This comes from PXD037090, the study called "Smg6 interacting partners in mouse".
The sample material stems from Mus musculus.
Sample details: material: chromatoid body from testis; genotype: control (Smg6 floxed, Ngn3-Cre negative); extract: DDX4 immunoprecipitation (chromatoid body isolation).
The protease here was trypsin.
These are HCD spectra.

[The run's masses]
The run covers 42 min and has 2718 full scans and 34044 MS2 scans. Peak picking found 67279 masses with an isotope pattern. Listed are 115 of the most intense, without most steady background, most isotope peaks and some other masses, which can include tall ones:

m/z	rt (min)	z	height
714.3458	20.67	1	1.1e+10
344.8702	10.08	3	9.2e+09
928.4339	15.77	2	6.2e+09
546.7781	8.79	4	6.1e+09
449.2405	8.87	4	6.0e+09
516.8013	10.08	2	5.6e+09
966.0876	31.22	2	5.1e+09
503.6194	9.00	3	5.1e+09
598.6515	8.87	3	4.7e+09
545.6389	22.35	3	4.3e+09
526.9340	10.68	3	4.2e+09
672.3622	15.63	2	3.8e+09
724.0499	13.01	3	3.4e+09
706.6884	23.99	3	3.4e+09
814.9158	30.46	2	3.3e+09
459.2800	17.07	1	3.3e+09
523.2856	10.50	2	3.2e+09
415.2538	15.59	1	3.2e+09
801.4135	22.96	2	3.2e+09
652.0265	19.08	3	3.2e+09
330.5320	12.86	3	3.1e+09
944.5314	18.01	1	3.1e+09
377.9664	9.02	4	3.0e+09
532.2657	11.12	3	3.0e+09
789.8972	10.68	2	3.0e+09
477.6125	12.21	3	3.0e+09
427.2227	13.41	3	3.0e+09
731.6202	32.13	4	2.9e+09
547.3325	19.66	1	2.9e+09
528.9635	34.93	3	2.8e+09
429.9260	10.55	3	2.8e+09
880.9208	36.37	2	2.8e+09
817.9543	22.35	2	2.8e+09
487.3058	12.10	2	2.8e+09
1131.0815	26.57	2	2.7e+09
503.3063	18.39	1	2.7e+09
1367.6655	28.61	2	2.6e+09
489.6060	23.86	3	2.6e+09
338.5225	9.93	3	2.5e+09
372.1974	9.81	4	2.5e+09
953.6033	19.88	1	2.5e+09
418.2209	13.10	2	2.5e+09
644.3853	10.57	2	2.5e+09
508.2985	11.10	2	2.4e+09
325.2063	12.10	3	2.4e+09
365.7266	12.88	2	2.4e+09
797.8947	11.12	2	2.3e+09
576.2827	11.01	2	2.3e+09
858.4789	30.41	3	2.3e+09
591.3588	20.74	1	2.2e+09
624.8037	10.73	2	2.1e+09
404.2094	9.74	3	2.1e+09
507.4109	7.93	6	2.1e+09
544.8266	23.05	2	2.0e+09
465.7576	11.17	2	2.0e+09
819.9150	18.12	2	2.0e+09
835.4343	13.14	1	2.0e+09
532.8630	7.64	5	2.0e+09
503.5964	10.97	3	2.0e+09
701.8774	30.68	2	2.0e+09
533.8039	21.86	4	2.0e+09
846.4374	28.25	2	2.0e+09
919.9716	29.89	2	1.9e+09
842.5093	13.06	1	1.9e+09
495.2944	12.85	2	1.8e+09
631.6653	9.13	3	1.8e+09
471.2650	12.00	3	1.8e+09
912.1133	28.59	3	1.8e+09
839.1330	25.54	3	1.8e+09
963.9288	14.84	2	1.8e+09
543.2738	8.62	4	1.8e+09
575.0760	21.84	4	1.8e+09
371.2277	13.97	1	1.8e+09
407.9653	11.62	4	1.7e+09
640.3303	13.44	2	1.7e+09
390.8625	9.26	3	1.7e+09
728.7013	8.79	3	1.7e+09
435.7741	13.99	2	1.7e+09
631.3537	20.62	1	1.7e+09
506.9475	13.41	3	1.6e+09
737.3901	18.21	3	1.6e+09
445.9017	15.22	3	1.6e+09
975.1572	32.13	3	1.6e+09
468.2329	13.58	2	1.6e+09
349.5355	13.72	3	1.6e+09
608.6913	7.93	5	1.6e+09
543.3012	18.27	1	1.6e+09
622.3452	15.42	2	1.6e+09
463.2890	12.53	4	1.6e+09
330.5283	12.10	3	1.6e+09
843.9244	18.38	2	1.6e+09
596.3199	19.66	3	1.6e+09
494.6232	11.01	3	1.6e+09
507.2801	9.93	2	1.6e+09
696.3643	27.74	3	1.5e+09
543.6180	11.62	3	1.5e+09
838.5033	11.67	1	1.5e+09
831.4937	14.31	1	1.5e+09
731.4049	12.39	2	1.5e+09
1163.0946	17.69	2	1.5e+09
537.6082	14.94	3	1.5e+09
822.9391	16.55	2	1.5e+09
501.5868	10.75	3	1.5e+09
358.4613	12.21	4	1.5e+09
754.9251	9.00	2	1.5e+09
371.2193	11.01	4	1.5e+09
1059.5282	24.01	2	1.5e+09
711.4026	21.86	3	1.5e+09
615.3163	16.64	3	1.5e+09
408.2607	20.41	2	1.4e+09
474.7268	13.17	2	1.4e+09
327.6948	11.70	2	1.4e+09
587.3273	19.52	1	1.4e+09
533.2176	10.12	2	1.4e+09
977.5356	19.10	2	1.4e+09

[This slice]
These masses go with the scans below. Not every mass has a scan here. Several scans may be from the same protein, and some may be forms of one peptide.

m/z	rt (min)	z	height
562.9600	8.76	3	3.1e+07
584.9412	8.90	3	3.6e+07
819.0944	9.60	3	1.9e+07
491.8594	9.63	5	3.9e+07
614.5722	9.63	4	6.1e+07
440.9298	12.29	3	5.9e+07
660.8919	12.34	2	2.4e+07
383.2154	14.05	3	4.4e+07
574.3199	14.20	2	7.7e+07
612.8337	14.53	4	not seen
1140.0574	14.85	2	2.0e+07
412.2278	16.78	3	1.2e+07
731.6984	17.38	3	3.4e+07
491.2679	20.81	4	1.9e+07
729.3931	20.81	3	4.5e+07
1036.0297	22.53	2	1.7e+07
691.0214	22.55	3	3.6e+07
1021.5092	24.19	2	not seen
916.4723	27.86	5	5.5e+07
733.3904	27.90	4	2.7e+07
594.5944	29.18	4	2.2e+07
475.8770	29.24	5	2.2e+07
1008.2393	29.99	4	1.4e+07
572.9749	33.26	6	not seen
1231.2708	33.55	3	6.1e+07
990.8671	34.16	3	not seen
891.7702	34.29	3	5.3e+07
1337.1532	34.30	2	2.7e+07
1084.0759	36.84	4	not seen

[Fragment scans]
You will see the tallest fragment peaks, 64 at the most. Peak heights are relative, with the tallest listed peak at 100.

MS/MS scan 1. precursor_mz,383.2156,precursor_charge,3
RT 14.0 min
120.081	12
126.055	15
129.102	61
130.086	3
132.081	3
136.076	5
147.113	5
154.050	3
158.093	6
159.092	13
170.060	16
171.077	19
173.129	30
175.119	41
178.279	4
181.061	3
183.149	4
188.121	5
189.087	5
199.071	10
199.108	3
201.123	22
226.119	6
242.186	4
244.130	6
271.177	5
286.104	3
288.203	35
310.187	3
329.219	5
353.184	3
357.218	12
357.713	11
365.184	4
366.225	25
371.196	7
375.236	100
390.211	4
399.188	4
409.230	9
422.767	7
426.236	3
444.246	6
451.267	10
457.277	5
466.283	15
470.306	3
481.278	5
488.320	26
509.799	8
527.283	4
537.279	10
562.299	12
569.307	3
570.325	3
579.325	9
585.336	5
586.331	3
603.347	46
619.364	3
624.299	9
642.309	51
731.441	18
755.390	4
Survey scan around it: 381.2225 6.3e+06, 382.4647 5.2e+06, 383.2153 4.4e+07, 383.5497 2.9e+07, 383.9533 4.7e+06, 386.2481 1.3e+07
Top candidate: ESSLKDLSIR
Confidence in the match: 0.99
Peaks accounted for: {"y3": 375.24, "b6-H2O": 642.31, "y5": 603.35, "y1": 175.12, "y2": 288.20, "internal SL-CO": 173.13, "y4": 488.32, "y6++": 366.23, "internal SL": 201.12, "y6": 731.44, "y8++": 466.28, "y6-NH3++": 357.71, "b2-H2O": 199.07, "y9++": 509.80, "y7++": 422.77, "internal SLKD": 444.25, "internal KD": 244.13, "y1-NH3": 158.09, "y8-H2O++": 457.28, "y3++": 188.12, "y2-NH3": 271.18, "internal SLK": 329.22, "y5-H2O": 585.34, "a2": 189.09, "internal LK": 242.19, "b5-H2O": 527.28, "b7-H2O": 755.39, "b4-H2O": 399.19, "b3-H2O": 286.10, "y4-H2O": 470.31}

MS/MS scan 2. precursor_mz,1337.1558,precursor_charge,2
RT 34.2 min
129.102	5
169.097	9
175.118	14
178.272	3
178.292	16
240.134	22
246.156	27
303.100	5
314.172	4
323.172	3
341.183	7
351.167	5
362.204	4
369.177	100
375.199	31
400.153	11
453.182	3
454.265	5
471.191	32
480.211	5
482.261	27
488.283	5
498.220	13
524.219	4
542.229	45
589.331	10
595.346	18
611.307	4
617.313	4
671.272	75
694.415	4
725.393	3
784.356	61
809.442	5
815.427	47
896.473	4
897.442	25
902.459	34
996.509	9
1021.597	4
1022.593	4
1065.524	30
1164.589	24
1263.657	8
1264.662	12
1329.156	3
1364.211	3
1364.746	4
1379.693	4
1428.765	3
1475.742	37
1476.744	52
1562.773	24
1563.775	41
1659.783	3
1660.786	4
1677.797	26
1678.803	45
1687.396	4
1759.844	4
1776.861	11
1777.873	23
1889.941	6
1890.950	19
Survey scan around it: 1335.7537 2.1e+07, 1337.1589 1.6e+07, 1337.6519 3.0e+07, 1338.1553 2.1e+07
Top candidate: [Acetyl]-MEPAAEILVDSPDVVYSPETIEAR
Confidence in the match: 0.99
Peaks accounted for: {"internal EPAA": 369.18, "b6": 671.27, "b7": 784.36, "y13 iso1": 1476.74, "y7": 815.43, "y15 iso1": 1678.80, "b5": 542.23, "y14 iso1": 1563.78, "y13": 1475.74, "y8": 902.46, "b4": 471.19, "y3": 375.20, "y9": 1065.52, "internal PAAEI": 482.26, "y2": 246.16, "y15": 1677.80, "b8": 897.44, "y14": 1562.77, "y10": 1164.59, "y16 iso1": 1777.87, "internal PAA": 240.13, "internal PAAEIL": 595.35, "y1": 175.12, "y11 iso1": 1264.66, "b3": 400.15, "y16": 1776.86, "y5": 589.33, "internal PA": 169.10, "b9": 996.51, "y11": 1263.66, "y17": 1889.94, "b2": 303.10, "y4": 488.28, "y15-NH3": 1660.79, "internal AEI": 314.17, "b5-H2O": 524.22, "y16-NH3": 1759.84, "b4-H2O": 453.18, "y15-H2O": 1659.78}

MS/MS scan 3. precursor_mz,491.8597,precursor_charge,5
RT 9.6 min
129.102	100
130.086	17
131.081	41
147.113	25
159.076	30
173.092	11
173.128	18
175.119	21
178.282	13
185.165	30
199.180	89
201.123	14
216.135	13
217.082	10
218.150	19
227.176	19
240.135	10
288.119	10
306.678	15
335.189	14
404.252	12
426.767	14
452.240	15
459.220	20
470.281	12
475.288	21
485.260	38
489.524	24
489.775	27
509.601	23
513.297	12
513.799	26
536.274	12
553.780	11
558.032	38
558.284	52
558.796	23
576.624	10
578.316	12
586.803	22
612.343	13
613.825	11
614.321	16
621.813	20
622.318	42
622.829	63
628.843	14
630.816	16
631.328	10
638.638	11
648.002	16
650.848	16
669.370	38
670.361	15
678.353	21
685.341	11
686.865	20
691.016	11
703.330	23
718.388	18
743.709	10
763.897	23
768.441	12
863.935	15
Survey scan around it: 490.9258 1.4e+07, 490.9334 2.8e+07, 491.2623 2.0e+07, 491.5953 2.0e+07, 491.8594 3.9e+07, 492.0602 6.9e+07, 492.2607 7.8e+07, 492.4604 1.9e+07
Top candidate: LLSAESKAEPEKSSETVGHASVAK
Confidence in the match: 0.99
Peaks accounted for: {"y1-H2O": 129.10, "a2": 199.18, "y7": 669.37, "y1": 147.11, "y15++": 763.90, "y15+++": 509.60, "y12++": 586.80, "y5": 475.29, "b2": 227.18, "y2": 218.15, "y1-NH3": 130.09, "y19+++": 648.00, "y13++": 650.85, "y17++": 863.94, "y6++": 306.68, "y2-NH3": 201.12, "y7++": 335.19, "y6": 612.34, "y4": 404.25, "y8": 768.44, "y20+++": 691.02, "internal SAE": 288.12, "y22+++": 743.71}

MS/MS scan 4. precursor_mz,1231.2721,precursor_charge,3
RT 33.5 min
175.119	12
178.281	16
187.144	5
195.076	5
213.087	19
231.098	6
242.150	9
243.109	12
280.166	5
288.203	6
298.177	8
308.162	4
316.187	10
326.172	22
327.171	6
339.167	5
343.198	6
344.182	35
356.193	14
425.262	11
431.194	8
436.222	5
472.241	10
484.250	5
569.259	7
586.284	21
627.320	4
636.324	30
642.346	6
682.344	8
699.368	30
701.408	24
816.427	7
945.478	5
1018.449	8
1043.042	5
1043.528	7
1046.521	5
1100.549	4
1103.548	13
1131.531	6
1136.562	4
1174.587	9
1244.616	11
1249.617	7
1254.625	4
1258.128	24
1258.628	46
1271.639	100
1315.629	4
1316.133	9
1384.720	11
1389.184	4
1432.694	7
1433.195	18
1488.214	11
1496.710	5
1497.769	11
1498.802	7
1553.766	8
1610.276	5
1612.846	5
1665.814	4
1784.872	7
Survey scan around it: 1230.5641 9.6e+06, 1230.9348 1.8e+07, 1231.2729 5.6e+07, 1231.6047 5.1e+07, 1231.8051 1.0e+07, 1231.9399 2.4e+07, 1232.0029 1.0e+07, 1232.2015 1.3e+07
Top candidate: no confident match

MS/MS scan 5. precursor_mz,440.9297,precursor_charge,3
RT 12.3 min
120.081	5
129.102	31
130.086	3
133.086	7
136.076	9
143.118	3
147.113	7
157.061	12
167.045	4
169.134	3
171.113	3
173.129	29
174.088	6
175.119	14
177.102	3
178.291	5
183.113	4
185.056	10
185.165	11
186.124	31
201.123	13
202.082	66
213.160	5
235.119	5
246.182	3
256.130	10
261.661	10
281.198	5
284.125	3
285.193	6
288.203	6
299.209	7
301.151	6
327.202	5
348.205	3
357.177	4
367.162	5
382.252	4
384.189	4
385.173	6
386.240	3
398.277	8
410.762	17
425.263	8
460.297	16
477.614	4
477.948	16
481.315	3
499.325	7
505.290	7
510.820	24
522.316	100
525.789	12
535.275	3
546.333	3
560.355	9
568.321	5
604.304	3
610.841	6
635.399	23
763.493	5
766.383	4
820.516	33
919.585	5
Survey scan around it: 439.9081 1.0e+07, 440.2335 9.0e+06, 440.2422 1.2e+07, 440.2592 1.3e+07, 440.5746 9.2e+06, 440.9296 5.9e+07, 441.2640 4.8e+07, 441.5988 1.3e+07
Top candidate: SNVTVGKIPHIR
Confidence in the match: 0.99
Peaks accounted for: {"y4": 522.32, "b2": 202.08, "y7": 820.52, "internal GK": 186.12, "internal VT-CO": 173.13, "y9++": 510.82, "y5": 635.40, "y7++": 410.76, "y8++": 460.30, "y1": 175.12, "internal VT": 201.12, "b2-NH3": 185.06, "y4++": 261.66, "y10++": 560.36, "y3": 425.26, "internal VGKI": 398.28, "y4-NH3": 505.29, "internal GKI": 299.21, "y2": 288.20, "b4-NH3": 385.17, "a2": 174.09, "internal VGK": 285.19, "b3": 301.15, "internal PH": 235.12, "y8": 919.59, "y6": 763.49, "b4-H2O": 384.19, "internal VT-H2O": 183.11, "y6++": 382.25, "internal IPH": 348.21, "internal TVGK": 386.24, "b3-NH3": 284.13}

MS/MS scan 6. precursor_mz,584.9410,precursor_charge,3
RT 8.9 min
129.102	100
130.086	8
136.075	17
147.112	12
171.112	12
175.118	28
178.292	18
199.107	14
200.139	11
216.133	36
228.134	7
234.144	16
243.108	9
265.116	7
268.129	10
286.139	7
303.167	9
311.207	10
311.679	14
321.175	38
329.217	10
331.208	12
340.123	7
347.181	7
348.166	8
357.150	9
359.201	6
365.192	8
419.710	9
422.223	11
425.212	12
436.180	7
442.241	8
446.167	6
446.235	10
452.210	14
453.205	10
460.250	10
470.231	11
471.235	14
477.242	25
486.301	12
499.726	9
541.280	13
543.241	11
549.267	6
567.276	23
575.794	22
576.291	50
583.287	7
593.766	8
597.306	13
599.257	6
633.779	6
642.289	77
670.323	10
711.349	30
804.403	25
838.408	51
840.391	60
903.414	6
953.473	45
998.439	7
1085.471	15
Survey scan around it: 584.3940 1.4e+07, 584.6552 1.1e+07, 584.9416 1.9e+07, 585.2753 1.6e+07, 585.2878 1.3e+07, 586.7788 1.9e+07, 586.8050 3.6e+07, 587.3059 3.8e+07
Top candidate: GGQNLPTSC[Carbamidomethyl]PASHSSPR
Confidence in the match: 0.99
Peaks accounted for: {"y12++": 642.29, "y8": 838.41, "y1": 175.12, "b6": 567.28, "y10": 1085.47, "b5": 470.23, "y10++": 543.24, "y6": 670.32, "b5-NH3": 453.21, "y4": 446.24, "internal PTS-H2O": 268.13, "b4": 357.15, "y9++": 499.73, "b3": 243.11, "y8++": 419.71, "y11++": 593.77, "a5": 442.24, "b4-NH3": 340.12, "y9": 998.44, "y5": 583.29, "internal PTS": 286.14, "b6-H2O": 549.27, "internal PTSC[Carbamidomethyl]": 446.17, "y3": 359.20, "y12-NH3++": 633.78}

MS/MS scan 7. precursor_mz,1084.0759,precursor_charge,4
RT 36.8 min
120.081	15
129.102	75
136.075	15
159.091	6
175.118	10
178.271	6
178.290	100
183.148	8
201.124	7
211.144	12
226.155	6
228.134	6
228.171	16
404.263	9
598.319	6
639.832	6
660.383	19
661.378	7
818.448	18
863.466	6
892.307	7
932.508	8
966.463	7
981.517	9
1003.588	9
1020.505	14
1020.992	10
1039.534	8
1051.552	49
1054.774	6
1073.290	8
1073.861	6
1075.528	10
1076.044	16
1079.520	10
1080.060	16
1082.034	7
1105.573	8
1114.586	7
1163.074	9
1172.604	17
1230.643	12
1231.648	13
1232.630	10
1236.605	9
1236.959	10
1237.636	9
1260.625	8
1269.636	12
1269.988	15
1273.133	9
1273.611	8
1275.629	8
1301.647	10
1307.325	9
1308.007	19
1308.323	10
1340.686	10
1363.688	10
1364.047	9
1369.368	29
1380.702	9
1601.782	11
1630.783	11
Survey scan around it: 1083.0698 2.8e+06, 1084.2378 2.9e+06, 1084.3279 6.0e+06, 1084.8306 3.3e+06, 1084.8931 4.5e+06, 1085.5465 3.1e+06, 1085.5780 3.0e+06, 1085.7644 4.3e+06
Top candidate: VKSVLVDFLIGSGLKTMSIVSYNHLGNNDGQNLSAPLQFR at M+1
Confidence in the match: 0.60
Alternative assignments: something unlisted (0.40)
Peaks accounted for: {"y5": 660.38, "y7": 818.45, "b2": 228.17, "Y immonium": 136.08, "F immonium": 120.08, "y11 iso1": 1231.65, "y11": 1230.64, "b2-NH3": 211.14, "y15": 1630.78, "y1": 175.12, "y19++": 1079.52}

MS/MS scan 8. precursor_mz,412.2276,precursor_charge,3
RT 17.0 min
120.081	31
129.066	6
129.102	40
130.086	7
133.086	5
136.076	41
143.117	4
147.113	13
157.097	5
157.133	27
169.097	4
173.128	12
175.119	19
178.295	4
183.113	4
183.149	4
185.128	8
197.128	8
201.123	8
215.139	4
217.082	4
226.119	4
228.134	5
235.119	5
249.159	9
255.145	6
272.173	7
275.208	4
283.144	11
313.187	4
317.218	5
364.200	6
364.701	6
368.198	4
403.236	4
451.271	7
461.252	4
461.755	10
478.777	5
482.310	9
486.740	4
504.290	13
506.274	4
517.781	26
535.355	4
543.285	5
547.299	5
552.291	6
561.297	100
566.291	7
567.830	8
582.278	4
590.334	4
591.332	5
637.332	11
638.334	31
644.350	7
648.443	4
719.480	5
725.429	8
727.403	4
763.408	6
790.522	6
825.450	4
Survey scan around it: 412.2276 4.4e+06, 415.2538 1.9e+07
Top candidate: LSSRFPFQPR
Confidence in the match: 0.99
Peaks accounted for: {"y9++": 561.30, "F immonium": 120.08, "y8++": 517.78, "y1": 175.12, "a2": 173.13, "b2": 201.12, "y2": 272.17, "y5": 644.35, "y2-NH3": 255.15, "y9-H2O++": 552.29, "y4": 547.30, "b5": 591.33, "b2-H2O": 183.11}

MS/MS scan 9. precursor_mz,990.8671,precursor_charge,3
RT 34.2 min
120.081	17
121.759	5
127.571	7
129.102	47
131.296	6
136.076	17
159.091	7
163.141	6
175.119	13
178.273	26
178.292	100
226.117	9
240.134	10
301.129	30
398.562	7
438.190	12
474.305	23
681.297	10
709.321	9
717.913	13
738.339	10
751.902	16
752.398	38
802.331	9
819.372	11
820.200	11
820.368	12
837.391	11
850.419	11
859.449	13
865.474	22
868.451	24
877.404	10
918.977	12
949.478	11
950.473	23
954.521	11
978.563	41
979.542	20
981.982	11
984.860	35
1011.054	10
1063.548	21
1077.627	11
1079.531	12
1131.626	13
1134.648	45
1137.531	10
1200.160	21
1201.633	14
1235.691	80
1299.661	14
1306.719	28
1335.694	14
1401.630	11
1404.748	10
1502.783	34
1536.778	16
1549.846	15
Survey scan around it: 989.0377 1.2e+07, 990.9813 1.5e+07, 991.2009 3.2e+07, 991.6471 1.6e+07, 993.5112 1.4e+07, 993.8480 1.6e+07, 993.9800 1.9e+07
Top candidate: EAATQAHQILGSTIDKATGVLLYDLVSR
Confidence in the match: 0.99
Peaks accounted for: {"y11": 1235.69, "y10": 1134.65, "y8": 978.56, "y6": 752.40, "precursor-H2O+++": 984.86, "y12": 1306.72, "b17++": 868.45, "y4": 474.31, "b9": 950.47, "y7": 865.47, "b10": 1063.55, "y22++": 1200.16, "Y immonium": 136.08, "b15": 1536.78, "y14": 1549.85, "b17-H2O++": 859.45, "y1": 175.12, "y21++": 1131.63, "y13++": 717.91, "b8-NH3": 820.37, "b18++": 918.98, "b8": 837.39, "b8-H2O": 819.37, "y9": 1077.63, "y18++": 954.52, "y19++": 1011.05, "b7": 709.32}

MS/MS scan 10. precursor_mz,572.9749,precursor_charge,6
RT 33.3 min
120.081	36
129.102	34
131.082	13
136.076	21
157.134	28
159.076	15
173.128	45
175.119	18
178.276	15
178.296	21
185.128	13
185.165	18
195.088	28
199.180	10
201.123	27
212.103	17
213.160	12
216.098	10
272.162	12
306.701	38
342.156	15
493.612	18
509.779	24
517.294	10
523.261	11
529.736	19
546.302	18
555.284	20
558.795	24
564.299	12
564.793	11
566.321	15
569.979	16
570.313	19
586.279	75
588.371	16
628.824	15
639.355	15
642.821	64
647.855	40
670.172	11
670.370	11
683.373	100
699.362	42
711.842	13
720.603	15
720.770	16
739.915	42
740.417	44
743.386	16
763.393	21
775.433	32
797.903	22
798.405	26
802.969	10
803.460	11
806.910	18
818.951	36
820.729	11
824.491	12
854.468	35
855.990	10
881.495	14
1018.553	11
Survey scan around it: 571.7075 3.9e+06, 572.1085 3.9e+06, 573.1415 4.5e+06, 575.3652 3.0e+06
Top candidate: GHFSENETRLIIQSLASAIAYLHNKDIVHR
Confidence in the match: 0.99
Peaks accounted for: {"y11++": 683.37, "b10++": 586.28, "b11++": 642.82, "internal SL-CO": 173.13, "y12++ iso1": 740.42, "b12++": 699.36, "y12++": 739.92, "y10++": 647.86, "F immonium": 120.08, "y14++": 818.95, "y15++": 854.47, "y13++": 775.43, "internal LA-CO": 157.13, "b2": 195.09, "internal SL": 201.12, "b14-H2O++ iso1": 798.41, "y8++": 509.78, "b14-H2O++": 797.90, "b13++": 763.39, "Y immonium": 136.08, "y15+++ iso1": 570.31, "b9++": 529.74, "b14++": 806.91, "internal IV-CO": 185.17, "y14+++": 546.30, "y12+++": 493.61, "y1": 175.12, "y15+++": 569.98, "y5": 639.36, "internal AS": 159.08, "y9++": 566.32, "b3": 342.16, "y7": 881.50, "internal AS-CO": 131.08, "internal LA": 185.13, "internal SLA": 272.16, "internal IV": 213.16, "y8": 1018.55, "internal QS": 216.10, "y13+++": 517.29}

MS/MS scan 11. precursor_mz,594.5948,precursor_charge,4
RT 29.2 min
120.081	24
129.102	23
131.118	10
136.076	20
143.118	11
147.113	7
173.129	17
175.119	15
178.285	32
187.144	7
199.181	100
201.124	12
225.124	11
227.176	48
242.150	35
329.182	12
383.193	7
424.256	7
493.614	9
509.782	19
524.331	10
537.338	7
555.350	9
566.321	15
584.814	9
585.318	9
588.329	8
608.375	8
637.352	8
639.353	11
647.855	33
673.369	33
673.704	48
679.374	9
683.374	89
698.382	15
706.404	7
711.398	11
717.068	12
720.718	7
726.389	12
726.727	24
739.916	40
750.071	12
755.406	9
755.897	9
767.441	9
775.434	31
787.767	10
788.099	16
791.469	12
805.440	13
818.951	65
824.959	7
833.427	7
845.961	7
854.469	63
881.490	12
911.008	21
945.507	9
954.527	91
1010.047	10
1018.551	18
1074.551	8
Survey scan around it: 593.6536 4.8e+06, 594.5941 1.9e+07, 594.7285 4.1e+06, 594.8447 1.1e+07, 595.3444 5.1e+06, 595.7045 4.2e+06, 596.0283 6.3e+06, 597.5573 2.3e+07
Against scan 10, this peptide measures about 1057.46 Da lighter. Recurring here: scan 10's y9++, y10++, y11++, y12++, y12+++, y13++, y14++ and y15++.
Top candidate: LIIQSLASAIAYLHNKDIVHR
Confidence in the match: 0.99
Peaks accounted for: {"a2": 199.18, "y17++": 954.53, "y11++": 683.37, "y14++": 818.95, "y15++": 854.47, "b2": 227.18, "y12++": 739.92, "internal IQ": 242.15, "y10++": 647.86, "y13++": 775.43, "y16++": 911.01, "Y immonium": 136.08, "y8++": 509.78, "y8": 1018.55, "internal SL-CO": 173.13, "y9++": 566.32, "y1": 175.12, "y7": 881.49, "internal IQS": 329.18, "y19+++": 717.07, "internal SL": 201.12, "y5": 639.35, "y18-NH3++": 1010.05, "y4": 524.33, "b5": 555.35, "y12+++": 493.61, "y18+++": 679.37, "b5-H2O": 537.34, "y15-NH3++": 845.96}

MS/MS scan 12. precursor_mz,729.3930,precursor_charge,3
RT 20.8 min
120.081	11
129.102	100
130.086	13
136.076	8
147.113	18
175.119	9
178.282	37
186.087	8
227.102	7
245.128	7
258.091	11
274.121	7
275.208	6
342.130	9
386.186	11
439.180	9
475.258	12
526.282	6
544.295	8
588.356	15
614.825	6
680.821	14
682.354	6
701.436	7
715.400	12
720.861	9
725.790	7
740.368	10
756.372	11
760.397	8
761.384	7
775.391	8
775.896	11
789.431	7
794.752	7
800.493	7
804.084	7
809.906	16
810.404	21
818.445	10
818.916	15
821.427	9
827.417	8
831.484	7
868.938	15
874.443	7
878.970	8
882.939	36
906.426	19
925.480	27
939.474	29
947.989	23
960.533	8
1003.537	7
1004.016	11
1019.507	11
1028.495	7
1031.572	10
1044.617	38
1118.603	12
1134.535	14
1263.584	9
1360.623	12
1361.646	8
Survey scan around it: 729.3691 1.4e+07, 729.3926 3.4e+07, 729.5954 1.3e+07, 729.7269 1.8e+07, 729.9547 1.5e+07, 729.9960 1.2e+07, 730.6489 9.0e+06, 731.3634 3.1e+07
Top candidate: IGMKNPDPC[Carbamidomethyl]KPFVLISAAAR at M+1
Confidence in the match: 0.90
Peaks accounted for: {"y10": 1044.62, "y6": 588.36, "y5": 475.26, "y13++": 715.40, "F immonium": 120.08, "b7": 756.37, "y1": 175.12, "y15++": 821.43, "b5": 544.30, "y7": 701.44, "y8": 800.49, "b5-H2O": 526.28}

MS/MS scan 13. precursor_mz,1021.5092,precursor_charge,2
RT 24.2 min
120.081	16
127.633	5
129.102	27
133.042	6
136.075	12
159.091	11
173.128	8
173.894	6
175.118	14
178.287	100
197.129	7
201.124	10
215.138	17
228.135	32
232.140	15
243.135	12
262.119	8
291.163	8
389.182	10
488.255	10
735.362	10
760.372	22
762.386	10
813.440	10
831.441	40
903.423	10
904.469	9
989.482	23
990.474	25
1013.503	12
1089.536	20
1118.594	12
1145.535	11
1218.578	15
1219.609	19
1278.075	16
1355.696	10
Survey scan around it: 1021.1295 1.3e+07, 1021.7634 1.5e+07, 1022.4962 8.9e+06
Top candidate: unidentified

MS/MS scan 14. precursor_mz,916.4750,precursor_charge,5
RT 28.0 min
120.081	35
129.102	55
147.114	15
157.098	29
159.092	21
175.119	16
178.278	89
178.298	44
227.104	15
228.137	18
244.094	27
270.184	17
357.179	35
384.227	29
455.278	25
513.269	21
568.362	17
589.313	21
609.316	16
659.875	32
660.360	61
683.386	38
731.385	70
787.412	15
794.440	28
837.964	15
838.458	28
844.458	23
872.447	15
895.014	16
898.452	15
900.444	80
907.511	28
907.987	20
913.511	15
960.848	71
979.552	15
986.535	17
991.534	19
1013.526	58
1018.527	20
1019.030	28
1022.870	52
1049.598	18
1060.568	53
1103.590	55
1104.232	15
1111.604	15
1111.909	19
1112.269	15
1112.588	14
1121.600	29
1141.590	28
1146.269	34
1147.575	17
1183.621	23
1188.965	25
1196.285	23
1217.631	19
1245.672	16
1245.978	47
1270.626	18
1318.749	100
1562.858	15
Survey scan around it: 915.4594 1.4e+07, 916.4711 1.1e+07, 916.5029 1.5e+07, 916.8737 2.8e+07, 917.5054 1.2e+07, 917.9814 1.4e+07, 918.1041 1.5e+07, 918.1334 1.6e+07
Top candidate: RAQVLDC[Carbamidomethyl]GLQEQLWPHMESLRPRPSVYIPEFIAANQTAR at M+1
Confidence in the match: 0.90
Peaks accounted for: {"b8": 900.44, "y25+++": 960.85, "y7": 731.39, "y6": 660.36, "b9": 1013.53, "y27+++": 1060.57, "y26+++": 1022.87, "b6": 683.39, "F immonium": 120.08, "y29+++": 1146.27, "b10": 1141.59, "y30+++": 1188.97, "b4": 455.28, "y8": 844.46, "b30+++": 1196.29, "y5": 589.31, "W immonium": 159.09, "y9": 991.53, "y11": 1217.63, "b4++": 228.14, "b11": 1270.63, "b5": 568.36, "y32+++": 1245.67, "y11++": 609.32, "y1": 175.12, "a8": 872.45, "internal PE": 227.10}

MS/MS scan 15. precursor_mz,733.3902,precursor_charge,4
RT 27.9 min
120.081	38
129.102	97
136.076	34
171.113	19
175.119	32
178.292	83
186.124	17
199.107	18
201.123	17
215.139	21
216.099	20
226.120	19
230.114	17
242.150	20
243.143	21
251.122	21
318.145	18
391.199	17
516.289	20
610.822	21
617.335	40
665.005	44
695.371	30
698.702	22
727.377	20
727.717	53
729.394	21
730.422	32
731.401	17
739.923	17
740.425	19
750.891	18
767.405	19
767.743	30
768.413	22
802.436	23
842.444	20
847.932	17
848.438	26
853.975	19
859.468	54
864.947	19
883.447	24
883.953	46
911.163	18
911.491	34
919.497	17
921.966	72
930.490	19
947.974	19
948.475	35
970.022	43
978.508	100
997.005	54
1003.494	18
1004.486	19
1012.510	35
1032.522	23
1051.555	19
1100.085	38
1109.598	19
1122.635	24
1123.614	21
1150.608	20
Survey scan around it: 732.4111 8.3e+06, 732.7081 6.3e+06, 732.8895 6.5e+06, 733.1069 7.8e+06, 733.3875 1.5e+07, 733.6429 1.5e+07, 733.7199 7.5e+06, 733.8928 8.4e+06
Top candidate: TPGYVITPYTMDLLKQHLEITGGQVR
Confidence in the match: 0.99
Peaks accounted for: {"y8": 859.47, "y17++": 970.02, "y6": 617.34, "y19++": 1100.09, "Y immonium": 136.08, "y7": 730.42, "y1": 175.12, "y20+++ iso1": 767.74, "y11-NH3++": 610.82, "y20++": 1150.61, "y8-NH3": 842.44, "y5": 516.29, "internal TGG": 216.10, "y15++": 853.98, "y18++": 1051.56, "y10": 1109.60, "y13++ iso1": 740.43, "a2": 171.11, "y20+++": 767.41, "b2": 199.11, "internal PGY": 318.15, "y13-NH3++": 731.40, "y13++": 739.92, "y16++": 919.50}

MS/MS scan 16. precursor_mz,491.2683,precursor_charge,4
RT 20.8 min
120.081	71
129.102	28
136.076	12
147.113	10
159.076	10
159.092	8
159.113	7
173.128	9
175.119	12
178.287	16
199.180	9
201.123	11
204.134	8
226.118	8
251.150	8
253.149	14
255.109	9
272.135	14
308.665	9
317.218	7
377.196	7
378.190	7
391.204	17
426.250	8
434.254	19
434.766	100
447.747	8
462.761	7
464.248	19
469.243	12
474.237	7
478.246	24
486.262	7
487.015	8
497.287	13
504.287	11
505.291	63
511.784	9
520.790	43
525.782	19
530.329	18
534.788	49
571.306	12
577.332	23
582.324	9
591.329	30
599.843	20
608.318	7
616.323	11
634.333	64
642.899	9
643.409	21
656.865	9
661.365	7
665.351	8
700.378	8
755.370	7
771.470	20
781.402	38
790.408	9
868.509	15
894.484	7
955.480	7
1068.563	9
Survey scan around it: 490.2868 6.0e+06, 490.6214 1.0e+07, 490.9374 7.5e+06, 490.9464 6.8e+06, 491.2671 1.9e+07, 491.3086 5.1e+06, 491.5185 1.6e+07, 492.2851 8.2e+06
Top candidate: DRPKEESLLLFEAMRK
Confidence in the match: 0.99
Peaks accounted for: {"F immonium": 120.08, "y5": 634.33, "y4": 505.29, "b9++": 534.79, "y6": 781.40, "b10++": 591.33, "y1-H2O": 129.10, "b8++": 478.25, "b9-H2O++": 525.78, "y3": 434.25, "y6++": 391.20, "y4++": 253.15, "b2": 272.14, "b4": 497.29, "b8-H2O++": 469.24, "y5-H2O": 616.32, "internal SL": 201.12, "y8++": 504.29, "y1": 147.11, "b2-NH3": 255.11, "b10-H2O++": 582.32, "y5-H2O++": 308.67, "internal SL-CO": 173.13, "b9": 1068.56, "y7++": 447.75, "precursor-NH3++++": 487.02, "b6++": 378.19, "b8": 955.48, "b6": 755.37, "b5-H2O": 608.32, "y7": 894.48}

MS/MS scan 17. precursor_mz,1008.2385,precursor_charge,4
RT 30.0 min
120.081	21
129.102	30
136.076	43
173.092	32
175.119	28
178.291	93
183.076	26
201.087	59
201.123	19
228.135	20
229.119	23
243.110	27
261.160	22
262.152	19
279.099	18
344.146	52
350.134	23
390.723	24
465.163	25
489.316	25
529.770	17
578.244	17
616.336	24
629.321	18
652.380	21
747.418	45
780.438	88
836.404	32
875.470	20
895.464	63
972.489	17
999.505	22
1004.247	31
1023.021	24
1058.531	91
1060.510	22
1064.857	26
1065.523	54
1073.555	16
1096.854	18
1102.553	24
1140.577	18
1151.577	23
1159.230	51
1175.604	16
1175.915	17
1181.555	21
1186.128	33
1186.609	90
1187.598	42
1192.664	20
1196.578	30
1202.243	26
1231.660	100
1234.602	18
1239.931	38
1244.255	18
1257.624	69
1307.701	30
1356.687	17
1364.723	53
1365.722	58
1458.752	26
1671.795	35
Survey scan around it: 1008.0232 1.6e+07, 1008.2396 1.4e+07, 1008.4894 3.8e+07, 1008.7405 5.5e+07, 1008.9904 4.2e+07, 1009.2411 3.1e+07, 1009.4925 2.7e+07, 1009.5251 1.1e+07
Top candidate: LDDYAFLYNWDNEPKEDTTLQNLPMKQPFQLSR
Confidence in the match: 0.90
Peaks accounted for: {"y10": 1231.66, "b3": 344.15, "y6": 747.42, "Y immonium": 136.08, "y20++": 1186.13, "y1": 175.12, "y26+++": 1064.86, "internal DDYA": 465.16, "y27+++": 1102.55, "y10++": 616.34, "y28+++": 1151.58, "b2": 229.12, "internal DYA": 350.13, "F immonium": 120.08, "y7": 875.47, "a2": 201.12, "y2": 262.15, "y24+++": 972.49, "b5": 578.24, "y23-NH3++": 1356.69, "y18++": 1073.56}

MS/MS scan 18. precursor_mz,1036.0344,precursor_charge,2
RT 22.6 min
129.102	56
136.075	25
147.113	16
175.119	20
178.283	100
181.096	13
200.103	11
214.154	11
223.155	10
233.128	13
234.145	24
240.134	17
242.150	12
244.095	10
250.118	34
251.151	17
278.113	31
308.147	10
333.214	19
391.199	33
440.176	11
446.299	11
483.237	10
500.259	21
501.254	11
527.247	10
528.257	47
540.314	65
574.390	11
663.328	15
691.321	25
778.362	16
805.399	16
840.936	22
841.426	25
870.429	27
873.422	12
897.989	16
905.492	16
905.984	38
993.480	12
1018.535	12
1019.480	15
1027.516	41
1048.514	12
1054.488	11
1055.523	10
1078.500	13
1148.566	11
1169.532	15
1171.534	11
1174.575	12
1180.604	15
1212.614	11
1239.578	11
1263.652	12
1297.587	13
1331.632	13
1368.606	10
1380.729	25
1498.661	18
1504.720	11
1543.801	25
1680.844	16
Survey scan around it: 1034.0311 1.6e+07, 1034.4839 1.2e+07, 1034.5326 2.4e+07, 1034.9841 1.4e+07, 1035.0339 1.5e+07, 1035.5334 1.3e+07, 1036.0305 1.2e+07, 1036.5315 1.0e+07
Top candidate: NYLHYSLYDQAEKLVSK
Confidence in the match: 0.90
Peaks accounted for: {"y1-H2O": 129.10, "b4": 528.26, "precursor-NH3++": 1027.52, "a2": 250.12, "b3": 391.20, "b2": 278.11, "y12": 1380.73, "y13": 1543.80, "Y immonium": 136.08, "b5": 691.32, "y2": 234.15, "y14++": 840.94, "a4": 500.26, "y3": 333.21, "y1": 147.11, "b6": 778.36, "y14": 1680.84, "b9": 1169.53, "y10": 1180.60, "a5": 663.33, "b10": 1297.59, "b7-H2O": 873.42, "b8": 1054.49, "y4": 446.30, "y5": 574.39, "b11": 1368.61, "internal YSLY": 527.25}

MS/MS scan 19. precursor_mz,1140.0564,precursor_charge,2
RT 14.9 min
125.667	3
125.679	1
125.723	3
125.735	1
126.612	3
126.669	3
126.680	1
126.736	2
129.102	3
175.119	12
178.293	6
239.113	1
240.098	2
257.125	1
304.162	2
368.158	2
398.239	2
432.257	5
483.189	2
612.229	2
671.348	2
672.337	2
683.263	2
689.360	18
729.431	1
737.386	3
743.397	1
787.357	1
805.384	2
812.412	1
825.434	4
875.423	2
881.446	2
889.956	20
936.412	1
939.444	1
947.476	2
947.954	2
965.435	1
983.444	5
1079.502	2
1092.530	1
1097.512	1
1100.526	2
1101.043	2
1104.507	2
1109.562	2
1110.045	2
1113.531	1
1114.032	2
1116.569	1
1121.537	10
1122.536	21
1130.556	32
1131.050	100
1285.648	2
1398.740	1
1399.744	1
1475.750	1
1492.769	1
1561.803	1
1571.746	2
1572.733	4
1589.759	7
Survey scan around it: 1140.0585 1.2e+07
Top candidate: QQQDEAYLASLRADQEKER at M+1
Confidence in the match: 0.99
Peaks accounted for: {"precursor-NH3++": 1131.05, "precursor-H2O++": 1130.56, "y15++": 889.96, "y5": 689.36, "y1": 175.12, "b14": 1589.76, "y3": 432.26, "y14++": 825.43, "b14-NH3": 1572.73, "y5-NH3": 672.34, "y11-NH3": 1285.65, "y15-NH3++": 881.45, "b4-NH3": 483.19, "b14-H2O": 1571.75, "b3-NH3": 368.16, "y7": 875.42, "b6-NH3": 683.26, "b5-NH3": 612.23, "b2-NH3": 240.10, "y16++": 947.48, "y5-H2O": 671.35, "y2": 304.16, "y13-NH3": 1561.80, "b2-H2O": 239.11, "y12-NH3 iso1": 1399.74, "b2": 257.13, "y12-NH3": 1398.74, "y6-NH3": 787.36}

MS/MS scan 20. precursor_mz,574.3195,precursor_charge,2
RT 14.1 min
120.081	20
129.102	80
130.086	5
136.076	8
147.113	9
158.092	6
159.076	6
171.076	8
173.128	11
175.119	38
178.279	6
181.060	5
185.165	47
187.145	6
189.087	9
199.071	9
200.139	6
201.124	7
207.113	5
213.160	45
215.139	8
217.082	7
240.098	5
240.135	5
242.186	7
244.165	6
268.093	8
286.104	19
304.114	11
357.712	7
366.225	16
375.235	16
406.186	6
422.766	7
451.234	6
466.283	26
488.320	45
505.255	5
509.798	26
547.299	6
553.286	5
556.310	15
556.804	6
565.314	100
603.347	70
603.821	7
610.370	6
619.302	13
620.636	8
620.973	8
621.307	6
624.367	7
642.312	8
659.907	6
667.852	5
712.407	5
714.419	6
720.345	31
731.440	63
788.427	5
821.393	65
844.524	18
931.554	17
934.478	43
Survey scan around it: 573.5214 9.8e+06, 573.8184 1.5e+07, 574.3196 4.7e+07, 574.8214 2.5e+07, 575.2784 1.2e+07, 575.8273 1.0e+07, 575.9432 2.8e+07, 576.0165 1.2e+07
Same neutral mass as scan 1, at another charge and at about the same time. Recurring here: that scan's y3, y4, y5, y6, y6++, y7++, y8++ and y9++.
Top candidate: ESSLKDLSIR
Confidence in the match: 0.99
Peaks accounted for: {"precursor-H2O++": 565.31, "y5": 603.35, "y6": 731.44, "y4": 488.32, "y1": 175.12, "y9++": 509.80, "y8++": 466.28, "b3-H2O": 286.10, "y7": 844.52, "y8": 931.55, "y6++": 366.23, "y3": 375.24, "internal SL-CO": 173.13, "b3": 304.11, "a2": 189.09, "b2-H2O": 199.07, "b6-H2O": 642.31, "b2": 217.08, "y7++": 422.77, "internal SL": 201.12, "y6-NH3++": 357.71, "internal LK": 242.19, "y1-NH3": 158.09, "y6-NH3": 714.42}
Likely also present: VLITTNVC[Carbamidomethyl]AR, 2+, precursor 573.82. Ions: b2 213.16, y3 406.19, y4 505.26, y5 619.30, y6 720.35, y7 821.39, y8 934.48

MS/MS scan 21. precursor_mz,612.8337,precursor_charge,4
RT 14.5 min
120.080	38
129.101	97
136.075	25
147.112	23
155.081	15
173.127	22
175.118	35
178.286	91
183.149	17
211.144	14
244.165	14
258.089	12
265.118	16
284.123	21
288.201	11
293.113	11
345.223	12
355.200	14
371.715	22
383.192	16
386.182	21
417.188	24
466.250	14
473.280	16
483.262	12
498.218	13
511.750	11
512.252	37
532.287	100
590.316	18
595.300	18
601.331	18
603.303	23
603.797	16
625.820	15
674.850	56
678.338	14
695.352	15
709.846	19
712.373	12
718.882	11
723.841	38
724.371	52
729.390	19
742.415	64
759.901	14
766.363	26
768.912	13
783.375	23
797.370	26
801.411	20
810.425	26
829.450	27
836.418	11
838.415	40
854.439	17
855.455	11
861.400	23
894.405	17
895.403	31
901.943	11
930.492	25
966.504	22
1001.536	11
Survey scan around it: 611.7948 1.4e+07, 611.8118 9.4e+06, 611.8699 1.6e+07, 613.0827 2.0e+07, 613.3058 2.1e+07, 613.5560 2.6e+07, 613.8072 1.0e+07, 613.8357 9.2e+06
Top candidate: MERPGPGIKPGEVVATSPLPC[Carbamidomethyl]KK
Confidence in the match: 0.99
Peaks accounted for: {"y4": 532.29, "y1-H2O": 129.10, "y6": 742.42, "b13++": 674.85, "b8": 838.42, "y7": 829.45, "b16++": 810.43, "y8": 930.49, "b3": 417.19, "y1": 147.11, "b9": 966.50, "y6++": 371.72, "internal PGE": 284.12, "internal PC[Carbamidomethyl]K": 386.18, "b16-H2O++": 801.41, "internal PGEV": 383.19, "b15++": 759.90, "b14+++": 483.26, "y9": 1001.54}

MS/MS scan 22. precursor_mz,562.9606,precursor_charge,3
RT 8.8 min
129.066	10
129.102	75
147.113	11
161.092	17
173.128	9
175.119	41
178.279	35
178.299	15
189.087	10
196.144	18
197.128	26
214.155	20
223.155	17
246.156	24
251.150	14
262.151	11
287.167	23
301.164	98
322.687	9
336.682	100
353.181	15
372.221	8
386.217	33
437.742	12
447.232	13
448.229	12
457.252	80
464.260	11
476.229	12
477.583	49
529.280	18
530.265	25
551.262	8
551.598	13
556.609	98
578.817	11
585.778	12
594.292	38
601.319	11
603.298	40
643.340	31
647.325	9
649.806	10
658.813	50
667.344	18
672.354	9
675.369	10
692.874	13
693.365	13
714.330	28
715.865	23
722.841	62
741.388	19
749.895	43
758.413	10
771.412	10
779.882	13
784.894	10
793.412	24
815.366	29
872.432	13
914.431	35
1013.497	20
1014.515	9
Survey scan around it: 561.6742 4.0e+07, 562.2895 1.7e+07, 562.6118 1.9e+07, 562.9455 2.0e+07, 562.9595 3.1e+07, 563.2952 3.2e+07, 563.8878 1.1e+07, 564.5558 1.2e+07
Top candidate: TSNVERKPQAQWSR
Confidence in the match: 0.99
Peaks accounted for: {"y12++": 749.90, "y1": 175.12, "y10++": 643.34, "y13++": 793.41, "y12-NH3++": 741.39, "y13+++": 529.28, "a2": 161.09, "y7": 872.43, "y11++": 692.87, "y3": 448.23, "y9++": 578.82, "y2": 262.15, "b2": 189.09, "y13-NH3++": 784.89, "y5": 647.33}

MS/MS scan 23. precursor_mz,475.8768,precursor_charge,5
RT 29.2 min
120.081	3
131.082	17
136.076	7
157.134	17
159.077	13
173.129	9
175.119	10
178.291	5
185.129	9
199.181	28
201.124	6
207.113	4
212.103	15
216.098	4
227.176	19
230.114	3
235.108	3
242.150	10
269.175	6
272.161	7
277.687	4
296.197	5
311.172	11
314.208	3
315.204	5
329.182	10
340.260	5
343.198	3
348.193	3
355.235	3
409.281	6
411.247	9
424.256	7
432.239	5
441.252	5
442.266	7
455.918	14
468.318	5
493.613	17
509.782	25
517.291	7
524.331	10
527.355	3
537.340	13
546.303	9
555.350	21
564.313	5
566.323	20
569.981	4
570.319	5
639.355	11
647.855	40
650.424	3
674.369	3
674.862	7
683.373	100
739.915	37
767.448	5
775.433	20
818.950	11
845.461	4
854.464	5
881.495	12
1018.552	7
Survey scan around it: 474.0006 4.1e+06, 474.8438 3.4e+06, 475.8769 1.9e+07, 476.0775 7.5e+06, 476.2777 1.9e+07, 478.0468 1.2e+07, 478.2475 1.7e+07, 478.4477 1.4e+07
Same neutral mass as scan 11, in a different charge state and at about the same time. The peaks in common include scan 11's y9++, y10++, y11++, y12++, y12+++, y13++, y14++ and y15++.
Top candidate: LIIQSLASAIAYLHNKDIVHR
Confidence in the match: 0.99
Peaks accounted for: {"y11++": 683.37, "y10++": 647.86, "y12++": 739.92, "a2": 199.18, "y8++": 509.78, "b5": 555.35, "y13++": 775.43, "y9++": 566.32, "b2": 227.18, "internal AS-CO": 131.08, "internal LA-CO": 157.13, "y12+++": 493.61, "internal ASA-H2O": 212.10, "y11+++": 455.92, "internal AS": 159.08, "b5-H2O": 537.34, "y7": 881.50, "y5": 639.36, "y14++": 818.95, "internal IQS-H2O": 311.17, "internal IQ": 242.15, "y1": 175.12, "y4": 524.33, "internal IQS": 329.18, "internal SL-CO": 173.13, "internal LA": 185.13, "y3": 411.25, "y14+++": 546.30, "y13+++": 517.29, "internal SLA": 272.16, "y11-NH3++": 674.86, "internal IIQS": 442.27, "y8": 1018.55, "Y immonium": 136.08, "internal SL": 201.12, "y6": 767.45, "y15++": 854.46, "b3": 340.26, "y15+++ iso1": 570.32, "y10+++": 432.24, "y7++": 441.25, "b4": 468.32, "y15+++": 569.98, "internal QS": 216.10, "y15-H2O++": 845.46, "internal AY-CO": 207.11, "internal LASA": 343.20, "y11-H2O++": 674.37, "internal AY": 235.11, "a5": 527.36, "internal IAY": 348.19, "internal IIQ": 355.24, "internal ASA": 230.11, "b6-H2O": 650.42}

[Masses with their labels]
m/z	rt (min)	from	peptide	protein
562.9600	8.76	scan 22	TSNVERKPQAQWSR	Stk33
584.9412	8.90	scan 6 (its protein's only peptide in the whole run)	GGQNLPTSC[Carbamidomethyl]PASHSSPR	Cep41 (rests on one peptide)
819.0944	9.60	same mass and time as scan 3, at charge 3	LLSAESKAEPEKSSETVGHASVAK	Stk33
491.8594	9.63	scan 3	LLSAESKAEPEKSSETVGHASVAK	Stk33
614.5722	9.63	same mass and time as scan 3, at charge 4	LLSAESKAEPEKSSETVGHASVAK	Stk33
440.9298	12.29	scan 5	SNVTVGKIPHIR	Stk33
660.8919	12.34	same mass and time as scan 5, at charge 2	SNVTVGKIPHIR	Stk33
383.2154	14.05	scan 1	ESSLKDLSIR	Stk33
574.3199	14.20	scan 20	ESSLKDLSIR	Stk33
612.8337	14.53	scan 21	MERPGPGIKPGEVVATSPLPC[Carbamidomethyl]KK	Isyna1
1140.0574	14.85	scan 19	QQQDEAYLASLRADQEKER at M+1	Faf2
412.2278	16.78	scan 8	LSSRFPFQPR	Kiaa1210
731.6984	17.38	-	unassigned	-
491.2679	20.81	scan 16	DRPKEESLLLFEAMRK	Qars1
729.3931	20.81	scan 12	IGMKNPDPC[Carbamidomethyl]KPFVLISAAAR at M+1	Kiaa1210
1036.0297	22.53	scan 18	NYLHYSLYDQAEKLVSK	Psmd3
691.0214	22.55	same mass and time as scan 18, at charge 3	NYLHYSLYDQAEKLVSK	Psmd3
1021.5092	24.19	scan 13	unassigned	-
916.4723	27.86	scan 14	RAQVLDC[Carbamidomethyl]GLQEQLWPHMESLRPRPSVYIPEFIAANQTAR at M+1	Isyna1
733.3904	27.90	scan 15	TPGYVITPYTMDLLKQHLEITGGQVR	Qars1
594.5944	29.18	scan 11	LIIQSLASAIAYLHNKDIVHR	Stk33
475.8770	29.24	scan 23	LIIQSLASAIAYLHNKDIVHR	Stk33
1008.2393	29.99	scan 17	LDDYAFLYNWDNEPKEDTTLQNLPMKQPFQLSR	Kiaa1210
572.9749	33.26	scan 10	GHFSENETRLIIQSLASAIAYLHNKDIVHR	Stk33
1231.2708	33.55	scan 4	unassigned	-
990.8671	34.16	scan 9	EAATQAHQILGSTIDKATGVLLYDLVSR	Qars1
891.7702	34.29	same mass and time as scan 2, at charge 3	[Acetyl]-MEPAAEILVDSPDVVYSPETIEAR	Isyna1
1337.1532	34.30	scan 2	[Acetyl]-MEPAAEILVDSPDVVYSPETIEAR	Isyna1
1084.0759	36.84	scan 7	VKSVLVDFLIGSGLKTMSIVSYNHLGNNDGQNLSAPLQFR at M+1 (uncertain)	Isyna1, if the peptide is right

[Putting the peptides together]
- Scans 1, 3, 5, 10, 11, 20, 22 and 23: 6 peptides of Serine/threonine-protein kinase 33 (Stk33, Q924X7). These scans cover residues 65-100, 203-232 and 453-476 of its 491 residues.
- Scans 2, 14 and 21: 3 peptides of Inositol-3-phosphate synthase 1 (Isyna1, Q9JHU9). These scans cover residues 1-24, 153-191 and 508-530 of its 557 residues. Scan 7 may belong here too.
- Scans 8, 12 and 17: 3 peptides of Acrosomal protein KIAA1210 (Kiaa1210, E9Q0C6). These scans cover residues 1086-1095, 1278-1310 and 1515-1534 of its 1637 residues.
- Scans 9, 15 and 16: 3 peptides of Glutamine--tRNA ligase (Qars1, Q8BML9). These scans cover residues 35-62, 240-265 and 377-392 of its 775 residues.